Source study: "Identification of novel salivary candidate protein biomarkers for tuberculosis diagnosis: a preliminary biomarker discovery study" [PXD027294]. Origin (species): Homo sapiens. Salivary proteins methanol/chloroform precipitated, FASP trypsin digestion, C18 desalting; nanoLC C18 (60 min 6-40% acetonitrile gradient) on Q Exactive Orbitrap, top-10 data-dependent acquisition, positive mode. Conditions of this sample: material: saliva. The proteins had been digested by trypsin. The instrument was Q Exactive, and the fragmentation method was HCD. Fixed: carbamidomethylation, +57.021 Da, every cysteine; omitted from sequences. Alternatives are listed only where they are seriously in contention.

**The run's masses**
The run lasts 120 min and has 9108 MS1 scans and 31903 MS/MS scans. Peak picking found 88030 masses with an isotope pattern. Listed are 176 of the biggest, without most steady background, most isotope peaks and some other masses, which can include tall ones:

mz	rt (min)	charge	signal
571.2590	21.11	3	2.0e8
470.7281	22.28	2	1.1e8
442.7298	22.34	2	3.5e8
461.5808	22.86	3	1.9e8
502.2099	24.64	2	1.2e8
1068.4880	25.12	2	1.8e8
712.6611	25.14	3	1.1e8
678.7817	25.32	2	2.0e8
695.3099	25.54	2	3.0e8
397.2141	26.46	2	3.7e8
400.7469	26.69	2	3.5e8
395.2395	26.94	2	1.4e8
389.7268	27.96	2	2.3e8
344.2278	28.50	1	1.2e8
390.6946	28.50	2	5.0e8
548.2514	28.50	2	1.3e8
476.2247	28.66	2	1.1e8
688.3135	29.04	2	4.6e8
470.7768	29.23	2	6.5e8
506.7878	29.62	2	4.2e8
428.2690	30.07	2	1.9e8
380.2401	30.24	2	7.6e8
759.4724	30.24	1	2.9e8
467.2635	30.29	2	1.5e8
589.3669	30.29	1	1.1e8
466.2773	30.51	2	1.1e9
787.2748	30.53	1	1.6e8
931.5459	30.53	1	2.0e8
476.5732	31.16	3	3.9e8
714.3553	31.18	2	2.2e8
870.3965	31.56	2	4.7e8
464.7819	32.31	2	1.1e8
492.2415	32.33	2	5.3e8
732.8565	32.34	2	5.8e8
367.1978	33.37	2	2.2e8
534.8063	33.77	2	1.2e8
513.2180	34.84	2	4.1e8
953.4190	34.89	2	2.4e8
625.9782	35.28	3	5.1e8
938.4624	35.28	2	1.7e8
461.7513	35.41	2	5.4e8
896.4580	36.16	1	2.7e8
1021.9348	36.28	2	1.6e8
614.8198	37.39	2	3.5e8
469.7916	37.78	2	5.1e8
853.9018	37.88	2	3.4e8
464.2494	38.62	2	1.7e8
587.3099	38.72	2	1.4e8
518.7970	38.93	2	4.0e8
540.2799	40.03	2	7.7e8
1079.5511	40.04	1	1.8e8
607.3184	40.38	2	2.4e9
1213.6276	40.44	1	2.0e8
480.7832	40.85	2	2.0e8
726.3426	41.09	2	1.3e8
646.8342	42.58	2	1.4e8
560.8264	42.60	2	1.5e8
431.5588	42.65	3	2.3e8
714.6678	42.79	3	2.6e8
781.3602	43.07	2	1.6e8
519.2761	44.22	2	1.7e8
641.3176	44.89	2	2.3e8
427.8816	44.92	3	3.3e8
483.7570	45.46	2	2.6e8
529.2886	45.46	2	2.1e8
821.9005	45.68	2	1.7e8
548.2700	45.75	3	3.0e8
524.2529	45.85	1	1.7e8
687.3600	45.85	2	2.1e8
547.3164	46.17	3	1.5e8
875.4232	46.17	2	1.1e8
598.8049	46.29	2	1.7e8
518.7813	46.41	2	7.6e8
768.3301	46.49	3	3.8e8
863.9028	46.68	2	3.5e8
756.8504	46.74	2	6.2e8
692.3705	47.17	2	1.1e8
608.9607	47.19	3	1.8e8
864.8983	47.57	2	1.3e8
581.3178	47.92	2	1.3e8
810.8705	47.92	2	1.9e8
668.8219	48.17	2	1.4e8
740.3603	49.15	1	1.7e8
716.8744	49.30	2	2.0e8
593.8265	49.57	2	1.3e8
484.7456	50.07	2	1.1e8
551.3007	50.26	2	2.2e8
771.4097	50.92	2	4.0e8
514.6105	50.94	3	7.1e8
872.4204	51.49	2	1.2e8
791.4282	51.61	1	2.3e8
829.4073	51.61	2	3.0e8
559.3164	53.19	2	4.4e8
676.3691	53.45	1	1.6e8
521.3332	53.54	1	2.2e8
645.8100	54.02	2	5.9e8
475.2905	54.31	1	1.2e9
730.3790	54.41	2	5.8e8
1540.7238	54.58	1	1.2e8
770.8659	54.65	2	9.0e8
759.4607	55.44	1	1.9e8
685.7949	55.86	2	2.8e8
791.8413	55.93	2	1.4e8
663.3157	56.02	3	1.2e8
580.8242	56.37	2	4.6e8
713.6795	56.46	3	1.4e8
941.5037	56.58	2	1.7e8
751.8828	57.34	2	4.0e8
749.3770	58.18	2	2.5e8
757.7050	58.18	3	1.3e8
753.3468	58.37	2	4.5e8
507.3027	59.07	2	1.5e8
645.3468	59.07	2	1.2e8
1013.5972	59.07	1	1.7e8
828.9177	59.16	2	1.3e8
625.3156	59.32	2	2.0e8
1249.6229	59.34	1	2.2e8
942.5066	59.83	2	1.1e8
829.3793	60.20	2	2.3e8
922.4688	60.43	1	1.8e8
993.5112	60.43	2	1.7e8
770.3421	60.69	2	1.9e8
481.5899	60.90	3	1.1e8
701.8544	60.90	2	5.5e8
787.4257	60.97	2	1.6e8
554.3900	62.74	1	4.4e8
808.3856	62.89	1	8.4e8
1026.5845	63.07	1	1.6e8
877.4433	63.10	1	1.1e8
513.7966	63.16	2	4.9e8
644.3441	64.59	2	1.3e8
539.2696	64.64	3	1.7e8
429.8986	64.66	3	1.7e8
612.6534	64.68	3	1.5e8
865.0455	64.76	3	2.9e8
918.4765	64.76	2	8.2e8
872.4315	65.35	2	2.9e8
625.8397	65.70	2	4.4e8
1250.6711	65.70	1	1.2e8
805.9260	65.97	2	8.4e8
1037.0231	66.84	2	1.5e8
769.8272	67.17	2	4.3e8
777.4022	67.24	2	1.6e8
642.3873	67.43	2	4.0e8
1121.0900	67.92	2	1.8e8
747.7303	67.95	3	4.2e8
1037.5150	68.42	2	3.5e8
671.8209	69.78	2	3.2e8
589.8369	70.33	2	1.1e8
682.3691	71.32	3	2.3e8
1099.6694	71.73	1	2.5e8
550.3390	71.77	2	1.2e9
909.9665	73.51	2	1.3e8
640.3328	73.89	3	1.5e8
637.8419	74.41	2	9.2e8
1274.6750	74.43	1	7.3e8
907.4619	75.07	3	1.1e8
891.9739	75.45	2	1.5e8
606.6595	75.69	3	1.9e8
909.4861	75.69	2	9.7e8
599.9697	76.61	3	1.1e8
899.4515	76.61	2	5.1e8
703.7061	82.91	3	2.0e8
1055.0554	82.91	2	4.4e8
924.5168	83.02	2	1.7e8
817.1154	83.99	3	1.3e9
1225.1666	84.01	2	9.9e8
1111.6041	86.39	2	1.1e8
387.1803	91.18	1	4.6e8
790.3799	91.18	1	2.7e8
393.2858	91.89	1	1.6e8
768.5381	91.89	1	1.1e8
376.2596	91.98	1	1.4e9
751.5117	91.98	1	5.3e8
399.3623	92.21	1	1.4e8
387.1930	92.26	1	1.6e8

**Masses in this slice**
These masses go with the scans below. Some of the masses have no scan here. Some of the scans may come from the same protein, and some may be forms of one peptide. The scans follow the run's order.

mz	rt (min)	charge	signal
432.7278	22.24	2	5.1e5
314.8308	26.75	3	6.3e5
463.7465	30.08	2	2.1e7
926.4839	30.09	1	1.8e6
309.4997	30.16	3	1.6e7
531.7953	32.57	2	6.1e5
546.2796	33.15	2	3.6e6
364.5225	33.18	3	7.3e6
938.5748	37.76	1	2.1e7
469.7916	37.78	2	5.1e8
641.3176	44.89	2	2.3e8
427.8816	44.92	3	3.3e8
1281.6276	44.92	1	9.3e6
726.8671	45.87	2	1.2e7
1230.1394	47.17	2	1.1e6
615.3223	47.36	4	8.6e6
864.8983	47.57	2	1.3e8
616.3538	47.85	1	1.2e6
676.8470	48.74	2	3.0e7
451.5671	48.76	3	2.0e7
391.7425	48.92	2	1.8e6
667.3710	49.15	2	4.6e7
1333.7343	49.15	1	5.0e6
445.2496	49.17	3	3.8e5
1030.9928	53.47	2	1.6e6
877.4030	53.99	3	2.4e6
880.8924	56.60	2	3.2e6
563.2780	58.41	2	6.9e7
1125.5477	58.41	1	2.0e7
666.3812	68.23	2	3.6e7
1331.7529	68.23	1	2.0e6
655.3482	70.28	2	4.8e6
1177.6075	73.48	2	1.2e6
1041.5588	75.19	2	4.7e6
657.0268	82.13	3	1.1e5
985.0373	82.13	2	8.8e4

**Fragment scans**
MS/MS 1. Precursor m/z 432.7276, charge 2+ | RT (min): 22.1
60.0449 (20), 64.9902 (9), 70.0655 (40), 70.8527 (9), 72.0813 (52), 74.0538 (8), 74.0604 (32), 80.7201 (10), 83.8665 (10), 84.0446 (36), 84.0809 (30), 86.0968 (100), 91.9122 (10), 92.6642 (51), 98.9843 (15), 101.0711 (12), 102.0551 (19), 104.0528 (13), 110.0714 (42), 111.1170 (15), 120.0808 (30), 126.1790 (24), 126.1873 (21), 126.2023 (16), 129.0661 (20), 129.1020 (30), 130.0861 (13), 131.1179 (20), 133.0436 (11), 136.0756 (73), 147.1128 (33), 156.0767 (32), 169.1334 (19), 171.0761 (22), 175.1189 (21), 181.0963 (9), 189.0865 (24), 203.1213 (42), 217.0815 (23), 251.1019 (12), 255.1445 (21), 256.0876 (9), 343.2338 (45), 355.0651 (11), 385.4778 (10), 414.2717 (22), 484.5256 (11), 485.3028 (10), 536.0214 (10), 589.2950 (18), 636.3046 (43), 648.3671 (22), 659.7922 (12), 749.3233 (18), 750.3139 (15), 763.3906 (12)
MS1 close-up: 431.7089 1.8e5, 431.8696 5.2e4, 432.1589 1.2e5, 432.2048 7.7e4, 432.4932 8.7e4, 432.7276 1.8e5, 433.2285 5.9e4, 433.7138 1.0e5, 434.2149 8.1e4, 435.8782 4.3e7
Ranking:
#1 TDYAAPVK (near certain)
Protein: Immunoglobulin heavy variable 3-15 (IGHV3-15, A0A0B4J1V0)
Identified fragments:
147.1128  y1
343.2338  y3
414.2717  y4
485.3028  y5
648.3671  y6
763.3906  y7
217.0815  b2
129.1020  y1-H2O
130.0861  y1-NH3
74.0604  a1
189.0865  a2
70.0655  imm(P)
72.0813  imm(V)
84.0809  imm(K-NH3)
136.0756  imm(Y)

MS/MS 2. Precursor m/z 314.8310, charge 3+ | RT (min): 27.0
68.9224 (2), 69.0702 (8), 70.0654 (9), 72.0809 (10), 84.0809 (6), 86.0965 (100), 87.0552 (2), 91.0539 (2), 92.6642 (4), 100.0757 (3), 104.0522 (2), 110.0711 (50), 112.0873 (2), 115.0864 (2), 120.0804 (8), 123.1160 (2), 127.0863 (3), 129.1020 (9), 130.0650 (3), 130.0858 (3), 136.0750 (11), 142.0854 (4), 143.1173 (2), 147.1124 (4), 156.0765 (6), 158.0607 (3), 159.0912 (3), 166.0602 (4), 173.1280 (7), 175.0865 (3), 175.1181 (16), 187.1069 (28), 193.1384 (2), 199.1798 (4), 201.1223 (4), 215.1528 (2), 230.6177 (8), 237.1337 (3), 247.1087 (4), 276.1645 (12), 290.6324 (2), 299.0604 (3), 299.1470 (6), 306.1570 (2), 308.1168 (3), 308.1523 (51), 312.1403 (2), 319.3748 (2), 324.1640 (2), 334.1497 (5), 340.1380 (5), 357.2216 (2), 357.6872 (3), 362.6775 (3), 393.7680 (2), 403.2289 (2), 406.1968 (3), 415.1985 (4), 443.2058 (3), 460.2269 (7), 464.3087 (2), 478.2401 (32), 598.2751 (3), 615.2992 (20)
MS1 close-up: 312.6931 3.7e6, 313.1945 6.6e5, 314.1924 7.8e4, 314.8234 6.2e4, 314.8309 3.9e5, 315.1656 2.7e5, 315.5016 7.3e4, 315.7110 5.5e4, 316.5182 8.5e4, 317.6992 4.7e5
Ranking:
#1 IDVHW[Oxidation]TR (likely)
Protein: Zinc-alpha-2-glycoprotein (AZGP1, P25311), if the peptide is right
Identified fragments:
175.1181  y1
276.1645  y2
478.2401  y3
615.2992  y4
308.1523  y4^2
357.6872  y5^2
415.1985  y6^2
460.2269  y3-H2O
230.6177  y3-H2O^2
598.2751  y4-NH3
299.1470  y4-H2O^2
406.1968  y6-H2O^2
201.1223  a2
237.1337  int. VH
340.1380  int. HW[Oxidation]
72.0809  imm(V)
86.0965  imm(L/I)
110.0711  imm(H)
112.0873  imm(R-NH3)
159.0912  imm(W)

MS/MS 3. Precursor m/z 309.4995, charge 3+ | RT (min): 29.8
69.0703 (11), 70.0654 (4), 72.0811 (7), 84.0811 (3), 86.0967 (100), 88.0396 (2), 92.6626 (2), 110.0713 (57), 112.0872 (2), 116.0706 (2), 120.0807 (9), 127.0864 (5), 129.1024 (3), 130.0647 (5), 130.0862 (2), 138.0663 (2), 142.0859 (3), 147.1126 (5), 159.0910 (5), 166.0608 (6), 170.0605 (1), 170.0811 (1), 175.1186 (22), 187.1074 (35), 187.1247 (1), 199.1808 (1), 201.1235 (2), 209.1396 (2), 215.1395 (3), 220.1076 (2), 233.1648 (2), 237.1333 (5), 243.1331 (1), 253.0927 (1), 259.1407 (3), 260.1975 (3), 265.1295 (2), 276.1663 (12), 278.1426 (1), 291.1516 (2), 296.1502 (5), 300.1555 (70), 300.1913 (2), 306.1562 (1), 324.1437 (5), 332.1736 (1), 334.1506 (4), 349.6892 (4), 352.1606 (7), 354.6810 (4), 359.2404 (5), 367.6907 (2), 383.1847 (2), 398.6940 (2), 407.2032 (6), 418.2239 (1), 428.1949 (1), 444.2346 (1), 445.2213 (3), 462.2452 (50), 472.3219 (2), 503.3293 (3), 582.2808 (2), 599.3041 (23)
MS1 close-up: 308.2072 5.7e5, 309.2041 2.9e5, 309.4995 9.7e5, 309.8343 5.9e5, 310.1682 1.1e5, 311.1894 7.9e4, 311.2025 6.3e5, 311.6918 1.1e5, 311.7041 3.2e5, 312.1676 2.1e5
Ranking:
#1 IDVHWTR (near certain)
Protein: Zinc-alpha-2-glycoprotein (AZGP1, P25311)
Identified fragments:
175.1186  y1
276.1663  y2
462.2452  y3
599.3041  y4
300.1555  y4^2
349.6892  y5^2
407.2032  y6^2
259.1407  y2-NH3
444.2346  y3-H2O
445.2213  y3-NH3
582.2808  y4-NH3
291.1516  y4-H2O^2
398.6940  y6-NH3^2
201.1235  a2
300.1913  a3
209.1396  int. VH-CO
237.1333  int. VH
296.1502  int. HW-CO
324.1437  int. HW
352.1606  int. DVH
72.0811  imm(V)
86.0967  imm(L/I)
88.0396  imm(D)
110.0713  imm(H)
112.0872  imm(R-NH3)
159.0910  imm(W)

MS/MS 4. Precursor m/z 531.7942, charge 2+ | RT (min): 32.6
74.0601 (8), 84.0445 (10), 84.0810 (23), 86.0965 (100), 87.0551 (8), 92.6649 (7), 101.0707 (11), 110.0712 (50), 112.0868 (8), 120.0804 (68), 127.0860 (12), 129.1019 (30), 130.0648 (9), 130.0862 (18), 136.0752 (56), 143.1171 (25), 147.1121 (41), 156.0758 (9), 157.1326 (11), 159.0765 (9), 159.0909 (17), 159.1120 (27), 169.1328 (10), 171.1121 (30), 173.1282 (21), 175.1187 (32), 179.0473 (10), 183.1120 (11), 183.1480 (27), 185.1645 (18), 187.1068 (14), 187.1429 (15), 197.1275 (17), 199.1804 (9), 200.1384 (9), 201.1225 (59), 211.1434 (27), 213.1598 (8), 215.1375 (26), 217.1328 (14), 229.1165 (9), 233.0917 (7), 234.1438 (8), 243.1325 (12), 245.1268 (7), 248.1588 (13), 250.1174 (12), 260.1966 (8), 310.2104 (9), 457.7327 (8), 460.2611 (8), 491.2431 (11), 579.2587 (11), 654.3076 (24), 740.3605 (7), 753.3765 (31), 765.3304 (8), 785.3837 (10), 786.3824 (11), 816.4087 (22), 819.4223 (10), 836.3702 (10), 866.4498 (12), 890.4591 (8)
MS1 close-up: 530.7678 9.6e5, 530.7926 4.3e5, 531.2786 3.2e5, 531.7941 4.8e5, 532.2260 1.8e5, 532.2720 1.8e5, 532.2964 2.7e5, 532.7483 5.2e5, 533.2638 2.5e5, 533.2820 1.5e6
Ranking:
#1 VPLVYGGETK (near certain)
Protein: Immunoglobulin J chain (JCHAIN, P01591)
Identified fragments:
147.1121  y1
248.1588  y2
491.2431  y5
654.3076  y6
753.3765  y7
866.4498  y8
197.1275  b2
310.2104  b3
129.1019  y1-H2O
130.0862  y1-NH3
169.1328  a2
74.0601  imm(T)
84.0445  imm(E-H2O)
84.0810  imm(K-NH3)
86.0965  imm(L/I)
136.0752  imm(Y)

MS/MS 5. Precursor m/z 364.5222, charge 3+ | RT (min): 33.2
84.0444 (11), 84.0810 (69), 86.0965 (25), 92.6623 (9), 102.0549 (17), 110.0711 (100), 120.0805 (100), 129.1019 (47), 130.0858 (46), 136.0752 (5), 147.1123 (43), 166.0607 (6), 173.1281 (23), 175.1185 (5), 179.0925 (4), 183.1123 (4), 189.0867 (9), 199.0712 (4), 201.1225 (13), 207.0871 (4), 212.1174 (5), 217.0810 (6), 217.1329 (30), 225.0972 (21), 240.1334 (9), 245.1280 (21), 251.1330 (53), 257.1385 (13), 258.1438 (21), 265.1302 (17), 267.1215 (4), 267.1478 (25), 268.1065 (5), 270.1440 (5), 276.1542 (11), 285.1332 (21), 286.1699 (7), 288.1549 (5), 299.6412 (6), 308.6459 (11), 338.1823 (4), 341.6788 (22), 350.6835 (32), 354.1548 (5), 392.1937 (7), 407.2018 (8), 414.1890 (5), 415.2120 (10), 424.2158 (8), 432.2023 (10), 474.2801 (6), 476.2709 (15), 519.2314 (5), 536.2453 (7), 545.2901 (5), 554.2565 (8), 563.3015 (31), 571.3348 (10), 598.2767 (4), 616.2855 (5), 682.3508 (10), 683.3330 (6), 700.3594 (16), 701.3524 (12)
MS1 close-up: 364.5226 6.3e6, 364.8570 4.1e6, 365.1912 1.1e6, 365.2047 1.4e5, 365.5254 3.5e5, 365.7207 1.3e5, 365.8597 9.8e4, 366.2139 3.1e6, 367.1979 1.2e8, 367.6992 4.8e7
Ranking:
#1 PFFHSLSEK (near certain)
Protein: Thioredoxin (TXN, P10599)
Identified fragments:
147.1123  y1
276.1542  y2
476.2709  y4
563.3015  y5
700.3594  y6
350.6835  y6^2
424.2158  y7^2
245.1280  b2
392.1937  b3
265.1302  b4^2
616.2855  b5
308.6459  b5^2
129.1019  y1-H2O
130.0858  y1-NH3
258.1438  y2-H2O
545.2901  y5-H2O
682.3508  y6-H2O
683.3330  y6-NH3
341.6788  y6-H2O^2
415.2120  y7-H2O^2
598.2767  b5-H2O
299.6412  b5-H2O^2
217.1329  a2
173.1281  int. SL-CO
183.1123  int. SL-H2O
189.0867  int. SE-CO
199.0712  int. SE-H2O
201.1225  int. SL
207.0871  int. HS-H2O
217.0810  int. SE
225.0972  int. HS
257.1385  int. FH-CO
270.1440  int. SLS-H2O
285.1332  int. FH
288.1549  int. SLS
338.1823  int. HSL
432.2023  int. FFH
519.2314  int. FFHS
84.0444  imm(E-H2O)
84.0810  imm(K-NH3)
86.0965  imm(L/I)
102.0549  imm(E)
110.0711  imm(H)
120.0805  imm(F)

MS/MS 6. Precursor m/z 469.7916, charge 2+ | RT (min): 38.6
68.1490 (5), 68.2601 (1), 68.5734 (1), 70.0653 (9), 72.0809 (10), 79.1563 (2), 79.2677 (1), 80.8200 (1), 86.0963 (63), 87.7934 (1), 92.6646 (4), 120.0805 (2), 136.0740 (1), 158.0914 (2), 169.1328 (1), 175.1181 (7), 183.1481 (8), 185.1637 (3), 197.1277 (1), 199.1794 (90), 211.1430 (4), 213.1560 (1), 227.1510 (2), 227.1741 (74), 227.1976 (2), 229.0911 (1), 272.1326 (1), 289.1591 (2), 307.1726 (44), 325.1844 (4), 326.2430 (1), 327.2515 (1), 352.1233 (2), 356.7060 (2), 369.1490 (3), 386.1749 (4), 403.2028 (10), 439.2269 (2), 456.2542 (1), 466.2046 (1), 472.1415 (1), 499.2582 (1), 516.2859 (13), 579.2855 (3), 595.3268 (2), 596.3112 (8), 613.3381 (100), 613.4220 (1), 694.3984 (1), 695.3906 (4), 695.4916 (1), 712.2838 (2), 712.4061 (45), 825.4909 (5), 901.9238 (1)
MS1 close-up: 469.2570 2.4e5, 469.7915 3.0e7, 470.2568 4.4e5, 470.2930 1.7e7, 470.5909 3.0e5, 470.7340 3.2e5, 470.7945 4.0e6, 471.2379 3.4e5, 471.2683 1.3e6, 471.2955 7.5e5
Ranking:
#1 IIVPLNNR (near certain)
Protein: Immunoglobulin J chain (JCHAIN, P01591)
Identified fragments:
175.1181  y1
289.1591  y2
403.2028  y3
516.2859  y4
613.3381  y5
307.1726  y5^2
712.4061  y6
356.7060  y6^2
825.4909  y7
227.1741  b2
326.2430  b3
158.0914  y1-NH3
272.1326  y2-NH3
386.1749  y3-NH3
499.2582  y4-NH3
596.3112  y5-NH3
199.1794  a2
169.1328  int. VP-CO
183.1481  int. PL-CO
197.1277  int. VP
211.1430  int. PL
229.0911  int. NN
325.1844  int. PLN
439.2269  int. PLNN
70.0653  imm(P)
72.0809  imm(V)
86.0963  imm(L/I)

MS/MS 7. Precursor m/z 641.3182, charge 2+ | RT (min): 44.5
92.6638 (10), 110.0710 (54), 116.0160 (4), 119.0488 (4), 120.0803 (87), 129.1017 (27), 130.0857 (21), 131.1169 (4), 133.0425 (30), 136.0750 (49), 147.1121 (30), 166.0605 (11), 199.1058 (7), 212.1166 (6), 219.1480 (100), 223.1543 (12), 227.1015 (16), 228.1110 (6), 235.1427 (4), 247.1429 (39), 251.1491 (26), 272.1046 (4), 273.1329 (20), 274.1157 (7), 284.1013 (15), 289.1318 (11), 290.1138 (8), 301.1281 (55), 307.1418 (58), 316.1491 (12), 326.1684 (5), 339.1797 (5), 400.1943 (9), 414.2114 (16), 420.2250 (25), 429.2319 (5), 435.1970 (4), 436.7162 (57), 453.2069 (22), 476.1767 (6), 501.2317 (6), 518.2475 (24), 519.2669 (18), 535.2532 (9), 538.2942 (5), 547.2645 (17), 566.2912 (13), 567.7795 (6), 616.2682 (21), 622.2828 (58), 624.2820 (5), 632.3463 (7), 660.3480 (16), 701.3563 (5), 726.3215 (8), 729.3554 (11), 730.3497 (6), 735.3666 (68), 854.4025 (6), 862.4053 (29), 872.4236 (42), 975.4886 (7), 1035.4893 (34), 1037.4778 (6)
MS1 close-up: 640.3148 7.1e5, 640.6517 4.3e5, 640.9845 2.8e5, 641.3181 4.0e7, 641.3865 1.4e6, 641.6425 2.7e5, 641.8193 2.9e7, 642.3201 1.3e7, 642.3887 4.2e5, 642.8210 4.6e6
Ranking:
#1 FVYHLSDLCK (near certain)
Protein: Immunoglobulin J chain (JCHAIN, P01591)
Identified fragments:
147.1121  y1
307.1418  y2
420.2250  y3
535.2532  y4
622.2828  y5
735.3666  y6
872.4236  y7
436.7162  y7^2
1035.4893  y8
518.2475  y8^2
567.7795  y9^2
247.1429  b2
547.2645  b4
660.3480  b5
862.4053  b7
975.4886  b8
129.1017  y1-H2O
130.0857  y1-NH3
289.1318  y2-H2O
290.1138  y2-NH3
219.1480  a2
519.2669  a4
223.1543  int. HL-CO
251.1491  int. HL
273.1329  int. YH-CO
301.1281  int. YH
316.1491  int. LSD
400.1943  int. VYH
414.2114  int. YHL
429.2319  int. LSDL
453.2069  int. HLSD
476.1767  int. SDLC
110.0710  imm(H)
120.0803  imm(F)
133.0425  imm(C(cam))
136.0750  imm(Y)

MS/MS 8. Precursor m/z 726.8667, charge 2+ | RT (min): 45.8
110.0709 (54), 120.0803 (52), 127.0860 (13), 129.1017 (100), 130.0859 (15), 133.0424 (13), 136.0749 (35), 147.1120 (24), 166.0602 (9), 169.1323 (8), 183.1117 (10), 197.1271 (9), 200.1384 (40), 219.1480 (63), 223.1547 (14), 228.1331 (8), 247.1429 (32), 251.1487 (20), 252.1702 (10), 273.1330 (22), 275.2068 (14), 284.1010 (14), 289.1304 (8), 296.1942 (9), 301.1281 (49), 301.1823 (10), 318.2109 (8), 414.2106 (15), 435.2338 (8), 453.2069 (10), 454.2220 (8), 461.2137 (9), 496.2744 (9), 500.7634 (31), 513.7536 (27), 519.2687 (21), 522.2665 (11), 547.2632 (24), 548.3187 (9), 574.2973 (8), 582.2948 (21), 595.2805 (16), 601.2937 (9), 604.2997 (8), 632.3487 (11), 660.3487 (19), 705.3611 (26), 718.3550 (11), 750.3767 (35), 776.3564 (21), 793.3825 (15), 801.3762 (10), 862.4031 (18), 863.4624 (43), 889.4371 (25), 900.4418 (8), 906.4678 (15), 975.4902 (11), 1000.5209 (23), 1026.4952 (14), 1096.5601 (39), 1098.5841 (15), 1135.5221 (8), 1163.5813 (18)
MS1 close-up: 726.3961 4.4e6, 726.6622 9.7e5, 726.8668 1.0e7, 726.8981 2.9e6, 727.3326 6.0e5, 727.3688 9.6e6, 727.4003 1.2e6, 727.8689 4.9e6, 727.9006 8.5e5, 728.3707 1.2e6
Compared with scan 7, this peptide measures about 171.10 Da heavier. Recurring here: that scan's b2, b4, b5, b7, b8 and y1. Shifted by that mass, divided by the ion's charge: scan 7's y5 to 793.3825 (y6 here), y6 to 906.4678 (y7 here), y7^2 to 522.2665 (y8^2 here).
Ranking:
#1 FVYHLSDLCK[Carbamyl]K (likely)
#2 [Carbamyl]-FVYHLSDLCKK (long shot)
The peaks do not settle the modification site.
Protein: Immunoglobulin J chain (JCHAIN, P01591)
Identified fragments (first sequence):
147.1120  y1
318.2109  y2
793.3825  y6
906.4678  y7
522.2665  y8^2
247.1429  b2
547.2632  b4
660.3487  b5
862.4031  b7
975.4902  b8
1135.5221  b9
129.1017  y1-H2O
130.0859  y1-NH3
301.1823  y2-NH3
461.2137  y3-NH3
574.2973  y4-NH3
776.3564  y6-NH3
889.4371  y7-NH3
1026.4952  y8-NH3
513.7536  y8-NH3^2
595.2805  y9-NH3^2
219.1480  a2
519.2687  a4
632.3487  a5
718.3550  precursor-NH3^2
223.1547  int. HL-CO
251.1487  int. HL
273.1330  int. YH-CO
301.1281  int. YH
414.2106  int. YHL
453.2069  int. HLSD
110.0709  imm(H)
120.0803  imm(F)
133.0424  imm(C(cam))
136.0749  imm(Y)

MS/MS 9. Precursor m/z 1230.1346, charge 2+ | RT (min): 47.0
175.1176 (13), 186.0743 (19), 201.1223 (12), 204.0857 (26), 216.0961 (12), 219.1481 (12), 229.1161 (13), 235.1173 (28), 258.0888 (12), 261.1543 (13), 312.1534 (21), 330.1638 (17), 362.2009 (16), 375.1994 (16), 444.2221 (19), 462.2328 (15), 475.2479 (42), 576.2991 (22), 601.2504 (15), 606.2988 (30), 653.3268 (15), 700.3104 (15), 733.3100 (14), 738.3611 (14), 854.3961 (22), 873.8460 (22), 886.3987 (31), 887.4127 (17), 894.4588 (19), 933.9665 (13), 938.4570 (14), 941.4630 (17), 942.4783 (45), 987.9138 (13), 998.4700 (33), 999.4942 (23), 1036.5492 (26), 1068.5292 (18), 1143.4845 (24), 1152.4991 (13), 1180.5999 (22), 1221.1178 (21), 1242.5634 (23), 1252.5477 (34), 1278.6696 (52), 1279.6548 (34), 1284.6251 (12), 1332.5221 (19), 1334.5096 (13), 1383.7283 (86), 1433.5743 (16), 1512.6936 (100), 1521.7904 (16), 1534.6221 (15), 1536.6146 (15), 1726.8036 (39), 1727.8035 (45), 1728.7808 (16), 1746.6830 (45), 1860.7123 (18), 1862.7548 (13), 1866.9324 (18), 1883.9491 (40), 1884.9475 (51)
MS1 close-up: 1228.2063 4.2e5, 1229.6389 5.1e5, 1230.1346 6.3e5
Ranking:
#1 VFQSLPHENKPLTLSNYQTNK picked at isotope +1 (likely)
#2 VFQSLPHEN[Deamidated]KPLTLSNYQTNK (long shot)
Deamidation and a 13C precursor both add about 1 Da.
Protein: Cystatin-B (CSTB, P04080)
Identified fragments (first sequence):
261.1543  y2
362.2009  y3
653.3268  y5
854.3961  y7
1068.5292  y9
1278.6696  y11
1883.9491  y16
942.4783  y16^2
375.1994  b3
462.2328  b4
938.4570  b8
1180.5999  b10
1866.9324  y16-NH3
933.9665  y16-NH3^2
444.2221  b4-H2O
894.4588  b16-H2O^2
219.1481  a2
1221.1178  precursor-NH3^2
606.2988  int. PHENK
1884.9475  y16 13C

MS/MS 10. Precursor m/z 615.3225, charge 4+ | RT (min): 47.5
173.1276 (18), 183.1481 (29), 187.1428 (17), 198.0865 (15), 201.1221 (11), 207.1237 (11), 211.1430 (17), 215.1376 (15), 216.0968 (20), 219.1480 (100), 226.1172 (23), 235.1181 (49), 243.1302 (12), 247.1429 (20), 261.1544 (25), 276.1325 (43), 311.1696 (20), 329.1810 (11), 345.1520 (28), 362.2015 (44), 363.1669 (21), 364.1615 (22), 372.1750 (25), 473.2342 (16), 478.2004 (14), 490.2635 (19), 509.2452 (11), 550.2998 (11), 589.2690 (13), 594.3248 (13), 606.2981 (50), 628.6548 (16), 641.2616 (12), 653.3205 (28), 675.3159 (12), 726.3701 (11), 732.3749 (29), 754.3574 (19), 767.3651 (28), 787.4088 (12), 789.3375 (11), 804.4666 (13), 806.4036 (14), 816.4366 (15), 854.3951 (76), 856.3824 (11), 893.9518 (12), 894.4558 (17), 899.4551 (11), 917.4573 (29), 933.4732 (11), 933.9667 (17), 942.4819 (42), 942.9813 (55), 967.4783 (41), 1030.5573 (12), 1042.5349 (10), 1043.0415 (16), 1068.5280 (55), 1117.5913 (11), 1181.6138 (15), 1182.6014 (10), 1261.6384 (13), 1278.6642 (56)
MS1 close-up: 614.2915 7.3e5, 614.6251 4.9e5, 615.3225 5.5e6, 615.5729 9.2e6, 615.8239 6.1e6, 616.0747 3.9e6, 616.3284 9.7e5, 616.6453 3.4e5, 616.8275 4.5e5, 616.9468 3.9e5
Ranking:
#1 VFQSLPHENKPLTLSNYQTNK (near certain)
Protein: Cystatin-B (CSTB, P04080)
Identified fragments:
261.1544  y2
362.2015  y3
490.2635  y4
653.3205  y5
767.3651  y6
854.3951  y7
967.4783  y8
1068.5280  y9
1181.6138  y10
1278.6642  y11
893.9518  y15^2
942.4819  y16^2
628.6548  y16^3
1042.5349  y18^2
247.1429  b2
473.2342  y4-NH3
1261.6384  y11-NH3
933.4732  y16-H2O^2
933.9667  y16-NH3^2
219.1480  a2
173.1276  int. SL-CO
183.1481  int. LP-CO
187.1428  int. LT-CO
198.0865  int. QS-H2O
201.1221  int. SL
207.1237  int. PH-CO
211.1430  int. LP
215.1376  int. LT
216.0968  int. QS
235.1181  int. PH
276.1325  int. FQ
311.1696  int. QSL-H2O
329.1810  int. QSL
345.1520  int. FQS-H2O
363.1669  int. FQS
364.1615  int. PHE
478.2004  int. PHEN
509.2452  int. HENK
606.2981  int. PHENK
894.4558  y15^2 13C
942.9813  y16^2 13C
1043.0415  y18^2 13C

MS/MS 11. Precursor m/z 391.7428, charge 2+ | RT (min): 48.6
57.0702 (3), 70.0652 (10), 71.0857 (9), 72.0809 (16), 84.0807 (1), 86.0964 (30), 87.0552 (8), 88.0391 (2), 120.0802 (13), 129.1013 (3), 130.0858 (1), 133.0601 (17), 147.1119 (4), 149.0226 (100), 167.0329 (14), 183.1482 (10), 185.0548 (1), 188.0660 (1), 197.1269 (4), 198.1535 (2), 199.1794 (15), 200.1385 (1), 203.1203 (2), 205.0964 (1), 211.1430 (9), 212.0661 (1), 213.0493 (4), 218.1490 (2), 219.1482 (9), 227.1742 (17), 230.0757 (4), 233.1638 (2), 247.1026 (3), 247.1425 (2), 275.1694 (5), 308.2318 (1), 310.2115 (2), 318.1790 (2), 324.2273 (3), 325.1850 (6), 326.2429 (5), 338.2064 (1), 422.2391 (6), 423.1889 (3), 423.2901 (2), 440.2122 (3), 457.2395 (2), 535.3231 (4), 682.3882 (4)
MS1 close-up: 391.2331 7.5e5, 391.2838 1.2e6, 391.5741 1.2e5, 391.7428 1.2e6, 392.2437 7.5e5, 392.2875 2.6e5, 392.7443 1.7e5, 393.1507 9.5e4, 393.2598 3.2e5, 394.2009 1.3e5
Against scan 6, the neutral mass is about 156.10 Da lighter. The peaks in common include scan 6's b2 and b3. Moved by the same mass: that scan's y2 to 133.0601 (y1 here), y3 to 247.1026 (y2 here), y5 to 457.2395 (y4 here).
Ranking:
#1 IIVPLNN (near certain)
Protein: Immunoglobulin J chain (JCHAIN, P01591)
Identified fragments:
133.0601  y1
247.1026  y2
457.2395  y4
227.1742  b2
326.2429  b3
423.2901  b4
230.0757  y2-NH3
440.2122  y4-NH3
308.2318  b3-H2O
199.1794  a2
310.2115  int. IVP
325.1850  int. PLN
70.0652  imm(P)
72.0809  imm(V)
86.0964  imm(L/I)
87.0552  imm(N)

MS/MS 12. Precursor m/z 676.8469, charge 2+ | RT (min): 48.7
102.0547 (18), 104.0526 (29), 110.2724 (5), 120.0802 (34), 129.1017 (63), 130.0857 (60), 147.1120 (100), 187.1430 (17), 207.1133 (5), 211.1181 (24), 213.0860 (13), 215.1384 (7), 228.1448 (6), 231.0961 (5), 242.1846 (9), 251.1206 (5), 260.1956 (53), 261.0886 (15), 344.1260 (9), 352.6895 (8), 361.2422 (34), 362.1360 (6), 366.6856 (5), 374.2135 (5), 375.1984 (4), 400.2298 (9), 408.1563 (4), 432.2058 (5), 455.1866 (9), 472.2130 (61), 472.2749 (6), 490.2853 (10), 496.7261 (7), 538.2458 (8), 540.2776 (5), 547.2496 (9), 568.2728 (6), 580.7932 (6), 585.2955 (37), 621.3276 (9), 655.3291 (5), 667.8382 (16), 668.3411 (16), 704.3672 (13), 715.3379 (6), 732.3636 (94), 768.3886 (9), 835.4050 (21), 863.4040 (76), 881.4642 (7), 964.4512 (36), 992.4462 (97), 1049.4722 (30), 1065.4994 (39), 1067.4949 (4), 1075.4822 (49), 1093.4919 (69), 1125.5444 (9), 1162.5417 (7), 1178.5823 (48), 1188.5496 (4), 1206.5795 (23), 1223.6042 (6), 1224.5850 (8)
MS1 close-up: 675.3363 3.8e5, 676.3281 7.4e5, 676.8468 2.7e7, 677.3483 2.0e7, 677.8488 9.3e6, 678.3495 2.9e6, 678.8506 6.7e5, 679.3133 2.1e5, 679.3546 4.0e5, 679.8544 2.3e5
Ranking:
#1 AREDIFMETLK (near certain)
Protein: Zinc-alpha-2-glycoprotein (AZGP1, P25311)
Identified fragments:
147.1120  y1
260.1956  y2
361.2422  y3
490.2853  y4
621.3276  y5
768.3886  y6
1125.5444  y9
228.1448  b2
472.2130  b4
585.2955  b5
732.3636  b6
366.6856  b6^2
863.4040  b7
432.2058  b7^2
992.4462  b8
496.7261  b8^2
1093.4919  b9
547.2496  b9^2
1206.5795  b10
129.1017  y1-H2O
130.0857  y1-NH3
242.1846  y2-H2O
472.2749  y4-H2O
211.1181  b2-NH3
455.1866  b4-NH3
568.2728  b5-NH3
715.3379  b6-NH3
1075.4822  b9-H2O
538.2458  b9-H2O^2
704.3672  a6
835.4050  a7
964.4512  a8
1065.4994  a9
1178.5823  a10
667.8382  precursor-H2O^2
187.1430  int. TL-CO
213.0860  int. ET-H2O
215.1384  int. TL
231.0961  int. ET
261.0886  int. ME
344.1260  int. MET-H2O
362.1360  int. MET
408.1563  int. FME
102.0547  imm(E)
104.0526  imm(M)
120.0802  imm(F)
668.3411  precursor-H2O^2 13C

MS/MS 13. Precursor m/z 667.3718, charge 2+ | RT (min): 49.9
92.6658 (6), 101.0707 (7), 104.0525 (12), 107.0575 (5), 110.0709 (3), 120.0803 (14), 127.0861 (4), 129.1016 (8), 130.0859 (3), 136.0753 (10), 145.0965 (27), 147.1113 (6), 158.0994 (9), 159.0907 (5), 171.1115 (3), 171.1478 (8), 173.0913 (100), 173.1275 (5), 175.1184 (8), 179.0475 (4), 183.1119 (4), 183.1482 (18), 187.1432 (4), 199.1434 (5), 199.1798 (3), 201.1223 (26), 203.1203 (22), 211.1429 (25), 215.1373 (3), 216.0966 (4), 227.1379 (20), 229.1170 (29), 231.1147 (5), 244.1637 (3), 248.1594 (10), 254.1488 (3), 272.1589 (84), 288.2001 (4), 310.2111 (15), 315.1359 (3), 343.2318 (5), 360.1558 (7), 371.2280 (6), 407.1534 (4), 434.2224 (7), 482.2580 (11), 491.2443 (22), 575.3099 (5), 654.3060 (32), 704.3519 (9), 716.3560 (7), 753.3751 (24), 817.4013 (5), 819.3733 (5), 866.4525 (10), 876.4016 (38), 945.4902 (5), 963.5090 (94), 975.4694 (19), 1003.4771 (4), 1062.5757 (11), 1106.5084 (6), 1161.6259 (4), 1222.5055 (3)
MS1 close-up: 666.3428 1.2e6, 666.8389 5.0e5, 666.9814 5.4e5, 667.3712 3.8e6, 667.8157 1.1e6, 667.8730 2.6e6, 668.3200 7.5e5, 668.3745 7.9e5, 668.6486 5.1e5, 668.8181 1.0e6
Compared with scan 4, this peptide measures about 271.16 Da heavier. The peaks in common include that scan's y1, y2, y5, y6, y7 and y8.
Ranking:
#1 TAVVPLVYGGETK (near certain)
Protein: Immunoglobulin J chain (JCHAIN, P01591)
Identified fragments:
147.1113  y1
248.1594  y2
434.2224  y4
491.2443  y5
654.3060  y6
753.3751  y7
866.4525  y8
963.5090  y9
482.2580  y9^2
1062.5757  y10
173.0913  b2
272.1589  b3
371.2280  b4
129.1016  y1-H2O
130.0859  y1-NH3
254.1488  b3-H2O
145.0965  a2
244.1637  a3
343.2318  a4
171.1115  int. AV
171.1478  int. VV-CO
183.1482  int. PL-CO
199.1434  int. VV
211.1429  int. PL
310.2111  int. VPL
407.1534  int. YGGE
136.0753  imm(Y)

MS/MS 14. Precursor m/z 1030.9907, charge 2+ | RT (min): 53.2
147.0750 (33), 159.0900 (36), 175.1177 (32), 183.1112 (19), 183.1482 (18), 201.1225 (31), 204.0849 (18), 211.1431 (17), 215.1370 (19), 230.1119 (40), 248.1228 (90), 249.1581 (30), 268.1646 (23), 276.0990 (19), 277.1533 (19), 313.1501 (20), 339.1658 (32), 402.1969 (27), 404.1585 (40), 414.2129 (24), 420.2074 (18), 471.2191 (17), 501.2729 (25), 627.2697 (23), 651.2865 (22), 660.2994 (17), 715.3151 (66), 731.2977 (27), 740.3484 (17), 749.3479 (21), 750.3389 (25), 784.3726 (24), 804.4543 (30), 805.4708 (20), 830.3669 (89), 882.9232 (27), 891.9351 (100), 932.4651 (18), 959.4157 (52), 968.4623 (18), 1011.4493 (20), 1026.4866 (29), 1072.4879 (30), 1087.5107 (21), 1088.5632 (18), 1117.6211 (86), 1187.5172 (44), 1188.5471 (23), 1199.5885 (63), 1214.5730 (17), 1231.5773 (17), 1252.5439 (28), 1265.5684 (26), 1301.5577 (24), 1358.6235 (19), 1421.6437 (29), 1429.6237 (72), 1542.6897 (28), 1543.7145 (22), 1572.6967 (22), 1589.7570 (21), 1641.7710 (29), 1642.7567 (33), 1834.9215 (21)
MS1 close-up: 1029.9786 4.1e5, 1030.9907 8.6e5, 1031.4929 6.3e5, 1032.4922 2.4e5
Ranking:
#1 KCDPTEVELDNQIVTATQ (near certain)
Protein: Immunoglobulin J chain (JCHAIN, P01591)
Identified fragments:
147.0750  y1
248.1228  y2
420.2074  y4
404.1585  b3
731.2977  b6
830.3669  b7
959.4157  b8
1072.4879  b9
1187.5172  b10
1301.5577  b11
651.2865  b11^2
1429.6237  b12
715.3151  b12^2
1542.6897  b13
1641.7710  b14
230.1119  y2-H2O
402.1969  y4-H2O
501.2729  y5-H2O
1214.5730  y11-NH3
471.2191  int. LDNQ

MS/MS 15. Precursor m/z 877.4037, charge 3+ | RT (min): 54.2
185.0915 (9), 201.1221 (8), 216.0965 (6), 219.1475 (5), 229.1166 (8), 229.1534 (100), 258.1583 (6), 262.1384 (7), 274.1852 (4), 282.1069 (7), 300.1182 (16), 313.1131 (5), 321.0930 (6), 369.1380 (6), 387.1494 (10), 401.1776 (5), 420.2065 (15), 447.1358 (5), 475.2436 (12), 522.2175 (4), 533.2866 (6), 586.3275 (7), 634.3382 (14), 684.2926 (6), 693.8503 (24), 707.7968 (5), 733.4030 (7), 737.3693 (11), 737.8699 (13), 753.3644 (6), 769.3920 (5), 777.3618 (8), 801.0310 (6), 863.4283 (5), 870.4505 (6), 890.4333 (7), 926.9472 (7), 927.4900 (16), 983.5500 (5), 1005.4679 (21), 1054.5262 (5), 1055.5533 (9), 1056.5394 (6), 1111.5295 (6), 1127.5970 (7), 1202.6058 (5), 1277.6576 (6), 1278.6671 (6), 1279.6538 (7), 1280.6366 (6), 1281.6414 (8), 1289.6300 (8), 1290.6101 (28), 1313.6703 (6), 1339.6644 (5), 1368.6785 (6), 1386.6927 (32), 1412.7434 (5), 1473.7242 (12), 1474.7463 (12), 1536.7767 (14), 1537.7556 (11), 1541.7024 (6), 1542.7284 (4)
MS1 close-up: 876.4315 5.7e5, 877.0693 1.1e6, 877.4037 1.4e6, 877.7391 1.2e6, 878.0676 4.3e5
Ranking:
#1 IDPSDSYTNYSPSFQGHVTISADK picked at isotope +1 (toss-up)
#2 IDPSDSYTN[Deamidated]YSPSFQGHVTISADK (long shot)
Deamidation and a 13C precursor both add about 1 Da.
Protein: Immunoglobulin heavy variable 5-10-1 (IGHV5-10-1, A0A0J9YXX1)
Identified fragments (first sequence):
262.1384  y2
420.2065  y4
533.2866  y5
634.3382  y6
733.4030  y7
870.4505  y8
927.4900  y9
1055.5533  y10
1202.6058  y11
1289.6300  y12
1386.6927  y13
693.8503  y13^2
1473.7242  y14
737.3693  y14^2
801.0310  y22^3
229.1166  b2
1368.6785  y13-H2O
201.1221  a2
282.1069  int. DPS-H2O
300.1182  int. DPS
387.1494  int. PSDS
737.8699  y14^2 13C

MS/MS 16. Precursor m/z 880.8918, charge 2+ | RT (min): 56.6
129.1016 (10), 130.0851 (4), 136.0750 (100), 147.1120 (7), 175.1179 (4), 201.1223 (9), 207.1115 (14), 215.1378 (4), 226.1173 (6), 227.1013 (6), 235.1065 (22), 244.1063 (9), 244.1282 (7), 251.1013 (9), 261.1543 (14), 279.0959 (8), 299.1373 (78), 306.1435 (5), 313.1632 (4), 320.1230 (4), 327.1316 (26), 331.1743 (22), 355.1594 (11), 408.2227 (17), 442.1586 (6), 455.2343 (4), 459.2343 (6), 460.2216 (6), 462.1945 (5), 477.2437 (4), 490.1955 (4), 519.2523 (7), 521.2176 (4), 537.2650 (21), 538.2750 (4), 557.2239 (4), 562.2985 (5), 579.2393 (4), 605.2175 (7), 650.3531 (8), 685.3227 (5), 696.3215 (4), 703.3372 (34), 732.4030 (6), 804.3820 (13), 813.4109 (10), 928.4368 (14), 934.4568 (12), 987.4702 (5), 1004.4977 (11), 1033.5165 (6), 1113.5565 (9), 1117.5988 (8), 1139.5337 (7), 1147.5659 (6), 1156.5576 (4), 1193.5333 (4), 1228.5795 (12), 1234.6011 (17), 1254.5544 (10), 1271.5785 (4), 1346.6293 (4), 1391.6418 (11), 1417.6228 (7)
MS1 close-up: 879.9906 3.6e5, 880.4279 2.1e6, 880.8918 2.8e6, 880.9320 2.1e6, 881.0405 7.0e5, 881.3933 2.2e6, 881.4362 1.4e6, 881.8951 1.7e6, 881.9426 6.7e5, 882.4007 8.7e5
Ranking:
#1 YYYDGK[Carbamyl]DYIEFNK (very likely)
Protein: Zinc-alpha-2-glycoprotein (AZGP1, P25311)
Identified fragments:
147.1120  y1
261.1543  y2
408.2227  y3
537.2650  y4
650.3531  y5
813.4109  y6
928.4368  y7
1156.5576  y9
1271.5785  y10
327.1316  b2
490.1955  b3
605.2175  b4
129.1016  y1-H2O
130.0851  y1-NH3
244.1282  y2-NH3
519.2523  y4-H2O
1139.5337  y9-NH3
1254.5544  y10-NH3
1417.6228  y11-NH3
299.1373  a2
251.1013  int. YD-CO
279.0959  int. YD
442.1586  int. YYD
136.0750  imm(Y)

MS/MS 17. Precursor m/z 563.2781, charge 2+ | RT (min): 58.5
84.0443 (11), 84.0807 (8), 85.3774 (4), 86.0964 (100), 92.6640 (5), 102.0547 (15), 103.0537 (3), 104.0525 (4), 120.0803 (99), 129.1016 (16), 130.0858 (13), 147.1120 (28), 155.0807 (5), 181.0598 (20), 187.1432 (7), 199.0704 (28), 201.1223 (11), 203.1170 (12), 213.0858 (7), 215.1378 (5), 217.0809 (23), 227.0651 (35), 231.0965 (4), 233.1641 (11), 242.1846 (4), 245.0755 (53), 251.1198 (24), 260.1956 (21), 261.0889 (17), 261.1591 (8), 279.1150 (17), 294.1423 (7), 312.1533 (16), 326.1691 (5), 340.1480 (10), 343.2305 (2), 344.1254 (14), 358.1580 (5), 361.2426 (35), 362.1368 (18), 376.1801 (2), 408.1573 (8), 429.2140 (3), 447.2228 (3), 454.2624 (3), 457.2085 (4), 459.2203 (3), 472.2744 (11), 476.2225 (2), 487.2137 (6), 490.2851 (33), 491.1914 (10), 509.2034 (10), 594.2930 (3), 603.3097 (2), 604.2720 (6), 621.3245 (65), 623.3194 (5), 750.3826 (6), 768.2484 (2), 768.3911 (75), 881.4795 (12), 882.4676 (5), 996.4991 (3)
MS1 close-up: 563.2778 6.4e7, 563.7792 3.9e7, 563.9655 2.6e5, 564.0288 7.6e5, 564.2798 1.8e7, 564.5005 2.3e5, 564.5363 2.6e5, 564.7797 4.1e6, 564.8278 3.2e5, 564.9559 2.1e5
Compared with scan 12, this peptide measures about 227.14 Da lighter. Recurring here: scan 12's y1, y2, y3, y4, y5 and y6. Shifted by that mass: scan 12's b4 to 245.0755 (b2 here), b5 to 358.1580 (b3 here).
Ranking:
#1 EDIFMETLK (near certain)
Protein: Zinc-alpha-2-glycoprotein (AZGP1, P25311)
Identified fragments:
147.1120  y1
260.1956  y2
361.2426  y3
490.2851  y4
621.3245  y5
768.3911  y6
881.4795  y7
996.4991  y8
245.0755  b2
358.1580  b3
129.1016  y1-H2O
130.0858  y1-NH3
242.1846  y2-H2O
343.2305  y3-H2O
472.2744  y4-H2O
603.3097  y5-H2O
750.3826  y6-H2O
227.0651  b2-H2O
340.1480  b3-H2O
487.2137  b4-H2O
102.0547  a1
217.0809  a2
187.1432  int. TL-CO
213.0858  int. ET-H2O
215.1378  int. TL
231.0965  int. ET
233.1641  int. IF-CO
251.1198  int. FM-CO
261.0889  int. ME
261.1591  int. IF
279.1150  int. FM
344.1254  int. MET-H2O
362.1368  int. MET
408.1573  int. FME
509.2034  int. FMET
84.0443  imm(E-H2O)
84.0807  imm(K-NH3)
86.0964  imm(L/I)
104.0525  imm(M)
120.0803  imm(F)

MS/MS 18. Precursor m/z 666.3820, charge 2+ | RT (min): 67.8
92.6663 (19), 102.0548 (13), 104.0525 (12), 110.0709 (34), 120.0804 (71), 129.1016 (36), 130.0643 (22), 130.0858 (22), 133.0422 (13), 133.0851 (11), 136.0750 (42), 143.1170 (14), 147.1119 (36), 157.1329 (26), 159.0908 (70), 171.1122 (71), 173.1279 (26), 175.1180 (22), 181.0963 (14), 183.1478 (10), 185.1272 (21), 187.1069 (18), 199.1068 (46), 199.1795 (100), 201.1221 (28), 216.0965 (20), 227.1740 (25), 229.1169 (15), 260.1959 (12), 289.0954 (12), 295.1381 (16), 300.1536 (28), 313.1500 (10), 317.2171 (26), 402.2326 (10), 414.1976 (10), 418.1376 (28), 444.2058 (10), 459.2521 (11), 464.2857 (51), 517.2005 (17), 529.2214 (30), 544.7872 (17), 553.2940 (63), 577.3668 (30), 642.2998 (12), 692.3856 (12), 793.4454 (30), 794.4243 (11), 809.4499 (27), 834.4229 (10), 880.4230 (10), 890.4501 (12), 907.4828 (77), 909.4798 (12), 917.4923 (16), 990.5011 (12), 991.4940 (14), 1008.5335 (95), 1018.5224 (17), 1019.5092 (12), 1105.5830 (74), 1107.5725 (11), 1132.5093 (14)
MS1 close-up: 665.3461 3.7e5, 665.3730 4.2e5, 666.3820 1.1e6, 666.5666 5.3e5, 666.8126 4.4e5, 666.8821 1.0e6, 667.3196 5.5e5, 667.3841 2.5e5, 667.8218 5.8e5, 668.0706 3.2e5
Ranking:
#1 LLPTNTDIFGLK (near certain)
Protein: BPI fold-containing family A member 2 (BPIFA2, Q96DR5)
Identified fragments:
147.1119  y1
260.1959  y2
317.2171  y3
464.2857  y4
577.3668  y5
692.3856  y6
793.4454  y7
907.4828  y8
1008.5335  y9
1105.5830  y10
553.2940  y10^2
227.1740  b2
129.1016  y1-H2O
130.0858  y1-NH3
890.4501  y8-NH3
991.4940  y9-NH3
544.7872  y10-NH3^2
199.1795  a2
143.1170  int. GL-CO
171.1122  int. GL
181.0963  int. PT-H2O
199.1068  int. PT
201.1221  int. DI-CO
216.0965  int. TN
229.1169  int. DI
295.1381  int. PTN-H2O
313.1500  int. PTN
414.1976  int. PTNT
444.2058  int. NTDI
529.2214  int. PTNTD
120.0804  imm(F)

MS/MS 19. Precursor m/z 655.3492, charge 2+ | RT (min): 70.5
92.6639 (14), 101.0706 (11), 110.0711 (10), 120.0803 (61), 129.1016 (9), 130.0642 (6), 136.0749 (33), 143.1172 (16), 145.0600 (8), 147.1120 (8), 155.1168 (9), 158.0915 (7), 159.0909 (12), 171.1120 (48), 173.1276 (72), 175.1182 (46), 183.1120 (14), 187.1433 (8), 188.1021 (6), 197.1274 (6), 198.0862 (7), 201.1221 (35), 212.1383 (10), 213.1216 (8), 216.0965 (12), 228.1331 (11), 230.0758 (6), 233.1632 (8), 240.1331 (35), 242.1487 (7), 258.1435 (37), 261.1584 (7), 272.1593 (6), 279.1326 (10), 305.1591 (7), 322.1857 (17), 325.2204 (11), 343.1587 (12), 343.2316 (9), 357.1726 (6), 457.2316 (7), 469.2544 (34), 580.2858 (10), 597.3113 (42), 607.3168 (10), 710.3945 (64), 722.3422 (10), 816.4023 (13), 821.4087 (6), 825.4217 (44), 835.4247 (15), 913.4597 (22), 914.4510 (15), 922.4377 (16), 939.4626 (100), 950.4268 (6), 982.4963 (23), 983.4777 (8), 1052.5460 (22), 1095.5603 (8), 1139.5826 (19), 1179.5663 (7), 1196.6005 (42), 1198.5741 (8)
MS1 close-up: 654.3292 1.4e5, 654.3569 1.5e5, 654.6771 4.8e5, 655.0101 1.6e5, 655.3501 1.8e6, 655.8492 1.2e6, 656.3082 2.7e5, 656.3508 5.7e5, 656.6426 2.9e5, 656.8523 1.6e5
Ranking:
#1 LGSLNDLQFFR (near certain)
Protein: Zinc-alpha-2-glycoprotein (AZGP1, P25311)
Identified fragments:
175.1182  y1
322.1857  y2
469.2544  y3
597.3113  y4
710.3945  y5
825.4217  y6
939.4626  y7
1052.5460  y8
1139.5826  y9
1196.6005  y10
171.1120  b2
258.1435  b3
158.0915  y1-NH3
305.1591  y2-NH3
580.2858  y4-NH3
922.4377  y7-NH3
1179.5663  y10-NH3
240.1331  b3-H2O
143.1172  a2
145.0600  int. GS
173.1276  int. SL-CO
183.1120  int. SL-H2O
201.1221  int. SL
228.1331  int. LN
230.0758  int. ND
242.1487  int. LQ
343.1587  int. LND
357.1726  int. DLQ
101.0706  imm(Q)
120.0803  imm(F)

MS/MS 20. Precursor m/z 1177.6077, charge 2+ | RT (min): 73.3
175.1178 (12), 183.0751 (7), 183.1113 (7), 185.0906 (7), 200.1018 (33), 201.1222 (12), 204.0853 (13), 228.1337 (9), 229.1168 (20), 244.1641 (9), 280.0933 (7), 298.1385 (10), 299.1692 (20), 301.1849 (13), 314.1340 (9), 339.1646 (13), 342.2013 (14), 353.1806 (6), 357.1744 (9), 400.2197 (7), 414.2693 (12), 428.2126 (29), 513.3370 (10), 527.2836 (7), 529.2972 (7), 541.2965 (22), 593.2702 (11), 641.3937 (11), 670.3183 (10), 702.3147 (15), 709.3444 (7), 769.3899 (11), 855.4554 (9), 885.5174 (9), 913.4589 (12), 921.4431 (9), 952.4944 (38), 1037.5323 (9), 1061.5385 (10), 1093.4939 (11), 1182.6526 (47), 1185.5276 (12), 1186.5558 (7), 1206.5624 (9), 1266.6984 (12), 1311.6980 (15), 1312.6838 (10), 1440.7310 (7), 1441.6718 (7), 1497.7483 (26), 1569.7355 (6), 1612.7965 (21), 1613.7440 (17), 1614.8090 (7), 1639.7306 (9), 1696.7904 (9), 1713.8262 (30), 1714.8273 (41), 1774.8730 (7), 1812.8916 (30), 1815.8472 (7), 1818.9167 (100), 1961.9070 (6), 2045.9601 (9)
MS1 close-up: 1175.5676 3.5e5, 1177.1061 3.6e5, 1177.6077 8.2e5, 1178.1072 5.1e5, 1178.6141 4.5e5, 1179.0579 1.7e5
Ranking:
#1 AQVEIVTDGEEPAEMIQVLGPK picked at isotope +1 (very likely)
Protein: Macrophage-capping protein (CAPG, P40121)
Identified fragments:
244.1641  y2
301.1849  y3
414.2693  y4
513.3370  y5
641.3937  y6
885.5174  y8
1182.6526  y11
1311.6980  y12
1440.7310  y13
1497.7483  y14
1713.8262  y16
1812.8916  y17
200.1018  b2
299.1692  b3
428.2126  b4
541.2965  b5
913.4589  b9
1696.7904  y16-NH3
183.0751  b2-NH3
400.2197  a4
298.1385  int. EPA
339.1646  int. QVE-H2O
342.2013  int. VEI
357.1744  int. QVE
670.3183  int. PAEMIQ
1714.8273  y16 13C

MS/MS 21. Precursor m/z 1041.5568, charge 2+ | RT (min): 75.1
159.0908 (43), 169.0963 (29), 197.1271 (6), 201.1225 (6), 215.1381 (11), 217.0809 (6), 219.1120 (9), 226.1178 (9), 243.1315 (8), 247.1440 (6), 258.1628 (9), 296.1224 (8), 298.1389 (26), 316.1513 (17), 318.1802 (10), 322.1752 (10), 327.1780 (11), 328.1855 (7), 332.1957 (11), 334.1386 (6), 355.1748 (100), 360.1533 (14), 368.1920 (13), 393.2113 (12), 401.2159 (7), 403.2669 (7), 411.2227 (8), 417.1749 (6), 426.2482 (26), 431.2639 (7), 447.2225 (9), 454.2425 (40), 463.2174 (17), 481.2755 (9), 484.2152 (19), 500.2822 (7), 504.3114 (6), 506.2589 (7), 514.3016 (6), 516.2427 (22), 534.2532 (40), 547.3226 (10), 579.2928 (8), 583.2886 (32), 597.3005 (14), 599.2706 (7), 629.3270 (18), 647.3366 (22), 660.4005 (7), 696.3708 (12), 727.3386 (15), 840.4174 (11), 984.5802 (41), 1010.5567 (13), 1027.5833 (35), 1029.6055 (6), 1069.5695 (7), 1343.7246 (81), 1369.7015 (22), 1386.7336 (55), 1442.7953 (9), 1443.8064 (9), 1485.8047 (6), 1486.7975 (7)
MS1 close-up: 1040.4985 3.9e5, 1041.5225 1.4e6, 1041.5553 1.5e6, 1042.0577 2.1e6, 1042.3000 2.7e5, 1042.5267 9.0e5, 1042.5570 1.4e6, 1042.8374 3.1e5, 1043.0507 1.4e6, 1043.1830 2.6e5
Ranking:
#1 EIPAWVPFDPAAQITKQK[Carbamyl] (long shot)
#2 EIPAWVPFDPAAQITK[Carbamyl]QK (long shot)
The peaks do not settle the modification site.
Protein: Zinc-alpha-2-glycoprotein (AZGP1, P25311), if the peptide is right
Identified fragments (first sequence):
318.1802  y2
547.3226  y4
660.4005  y5
1027.5833  y9
514.3016  y9^2
1386.7336  y12
1485.8047  y13
243.1315  b2
411.2227  b4
597.3005  b5
696.3708  b6
1010.5567  y9-NH3
1369.7015  y12-NH3
322.1752  b3-H2O
393.2113  b4-H2O
579.2928  b5-H2O
215.1381  a2
355.1748  int. PAW
360.1533  int. PFD
368.1920  int. PAAQ
454.2425  int. PAWV
481.2755  int. PAAQI
159.0908  imm(W)
1486.7975  y13 13C

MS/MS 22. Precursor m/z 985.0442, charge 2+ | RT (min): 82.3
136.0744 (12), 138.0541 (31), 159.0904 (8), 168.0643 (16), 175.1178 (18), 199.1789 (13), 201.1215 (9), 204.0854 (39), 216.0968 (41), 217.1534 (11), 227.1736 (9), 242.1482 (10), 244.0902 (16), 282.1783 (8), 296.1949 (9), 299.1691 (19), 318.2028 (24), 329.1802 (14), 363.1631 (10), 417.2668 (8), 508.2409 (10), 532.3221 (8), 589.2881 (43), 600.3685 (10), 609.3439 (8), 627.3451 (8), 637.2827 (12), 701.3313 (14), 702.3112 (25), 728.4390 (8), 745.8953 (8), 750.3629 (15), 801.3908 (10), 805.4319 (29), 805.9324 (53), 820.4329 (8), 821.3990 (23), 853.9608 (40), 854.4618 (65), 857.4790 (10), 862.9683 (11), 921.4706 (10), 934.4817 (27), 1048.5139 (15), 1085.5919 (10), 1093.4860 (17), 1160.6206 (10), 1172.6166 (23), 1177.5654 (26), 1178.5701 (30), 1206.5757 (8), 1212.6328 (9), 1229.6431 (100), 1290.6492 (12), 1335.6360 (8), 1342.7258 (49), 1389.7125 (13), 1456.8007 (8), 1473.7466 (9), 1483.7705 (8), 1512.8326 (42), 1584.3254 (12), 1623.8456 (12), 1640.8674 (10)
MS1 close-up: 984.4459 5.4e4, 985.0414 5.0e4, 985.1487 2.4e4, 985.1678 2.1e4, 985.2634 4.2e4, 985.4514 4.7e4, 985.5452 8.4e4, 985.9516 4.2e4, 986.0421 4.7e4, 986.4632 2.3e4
Ranking:
#1 SQIQGLIGSVEEQLAQLR (near certain)
Protein: Keratin, type I cytoskeletal 16 (KRT16, P08779) (or a close relative), a common contaminant
Identified fragments:
175.1178  y1
728.4390  y6
857.4790  y7
1085.5919  y9
1172.6166  y10
1229.6431  y11
1342.7258  y12
1512.8326  y14
216.0968  b2
329.1802  b3
627.3451  b6
299.1691  int. IQG

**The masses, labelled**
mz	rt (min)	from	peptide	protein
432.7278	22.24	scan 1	TDYAAPVK	IGHV3-15
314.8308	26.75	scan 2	IDVHW[Oxidation]TR (uncertain)	AZGP1, if the peptide is right
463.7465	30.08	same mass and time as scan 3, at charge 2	IDVHWTR	AZGP1
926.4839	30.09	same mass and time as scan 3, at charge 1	IDVHWTR	AZGP1
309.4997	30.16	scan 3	IDVHWTR	AZGP1
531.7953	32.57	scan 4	VPLVYGGETK	JCHAIN
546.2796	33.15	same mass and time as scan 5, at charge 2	PFFHSLSEK	TXN
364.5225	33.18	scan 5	PFFHSLSEK	TXN
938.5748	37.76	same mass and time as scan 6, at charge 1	IIVPLNNR	JCHAIN
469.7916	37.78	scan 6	IIVPLNNR	JCHAIN
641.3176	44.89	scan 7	FVYHLSDLCK	JCHAIN
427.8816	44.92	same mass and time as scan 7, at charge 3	FVYHLSDLCK	JCHAIN
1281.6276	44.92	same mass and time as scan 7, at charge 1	FVYHLSDLCK	JCHAIN
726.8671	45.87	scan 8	FVYHLSDLCK[Carbamyl]K (site uncertain)	JCHAIN
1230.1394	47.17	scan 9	VFQSLPHENKPLTLSNYQTNK picked at isotope +1 (uncertain)	CSTB
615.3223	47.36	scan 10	VFQSLPHENKPLTLSNYQTNK	CSTB
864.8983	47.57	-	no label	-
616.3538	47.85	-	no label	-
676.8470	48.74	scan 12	AREDIFMETLK	AZGP1
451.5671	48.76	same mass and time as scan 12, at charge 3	AREDIFMETLK	AZGP1
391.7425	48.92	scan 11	IIVPLNN	JCHAIN
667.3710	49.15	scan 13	TAVVPLVYGGETK	JCHAIN
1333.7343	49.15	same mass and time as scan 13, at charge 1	TAVVPLVYGGETK	JCHAIN
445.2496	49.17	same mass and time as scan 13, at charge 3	TAVVPLVYGGETK	JCHAIN
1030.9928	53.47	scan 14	KCDPTEVELDNQIVTATQ	JCHAIN
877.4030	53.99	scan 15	IDPSDSYTNYSPSFQGHVTISADK picked at isotope +1 (uncertain)	IGHV5-10-1
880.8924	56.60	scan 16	YYYDGK[Carbamyl]DYIEFNK	AZGP1
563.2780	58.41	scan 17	EDIFMETLK	AZGP1
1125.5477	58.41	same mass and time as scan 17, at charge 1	EDIFMETLK	AZGP1
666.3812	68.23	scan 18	LLPTNTDIFGLK	BPIFA2
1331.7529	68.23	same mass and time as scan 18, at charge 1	LLPTNTDIFGLK	BPIFA2
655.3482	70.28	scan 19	LGSLNDLQFFR	AZGP1
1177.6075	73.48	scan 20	AQVEIVTDGEEPAEMIQVLGPK picked at isotope +1	CAPG
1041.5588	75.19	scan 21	EIPAWVPFDPAAQITKQK[Carbamyl] (only a guess)	AZGP1, if the peptide is right
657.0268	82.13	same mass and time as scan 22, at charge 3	SQIQGLIGSVEEQLAQLR	KRT16 (or a close relative), a contaminant
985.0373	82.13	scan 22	SQIQGLIGSVEEQLAQLR	KRT16 (or a close relative), a contaminant

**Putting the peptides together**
- Scans 3, 12, 16, 17 and 19: 5 peptides of Zinc-alpha-2-glycoprotein (AZGP1, P25311). These scans cover residues 50-60, 92-102, 137-149 and 235-241 of its 298 residues. Scans 2 and 21 may belong here too.
- Scans 4, 6, 7, 8, 11, 13 and 14: 7 peptides of Immunoglobulin J chain (JCHAIN, P01591). These scans cover residues 62-69, 83-110 and 133-145 of its 159 residues.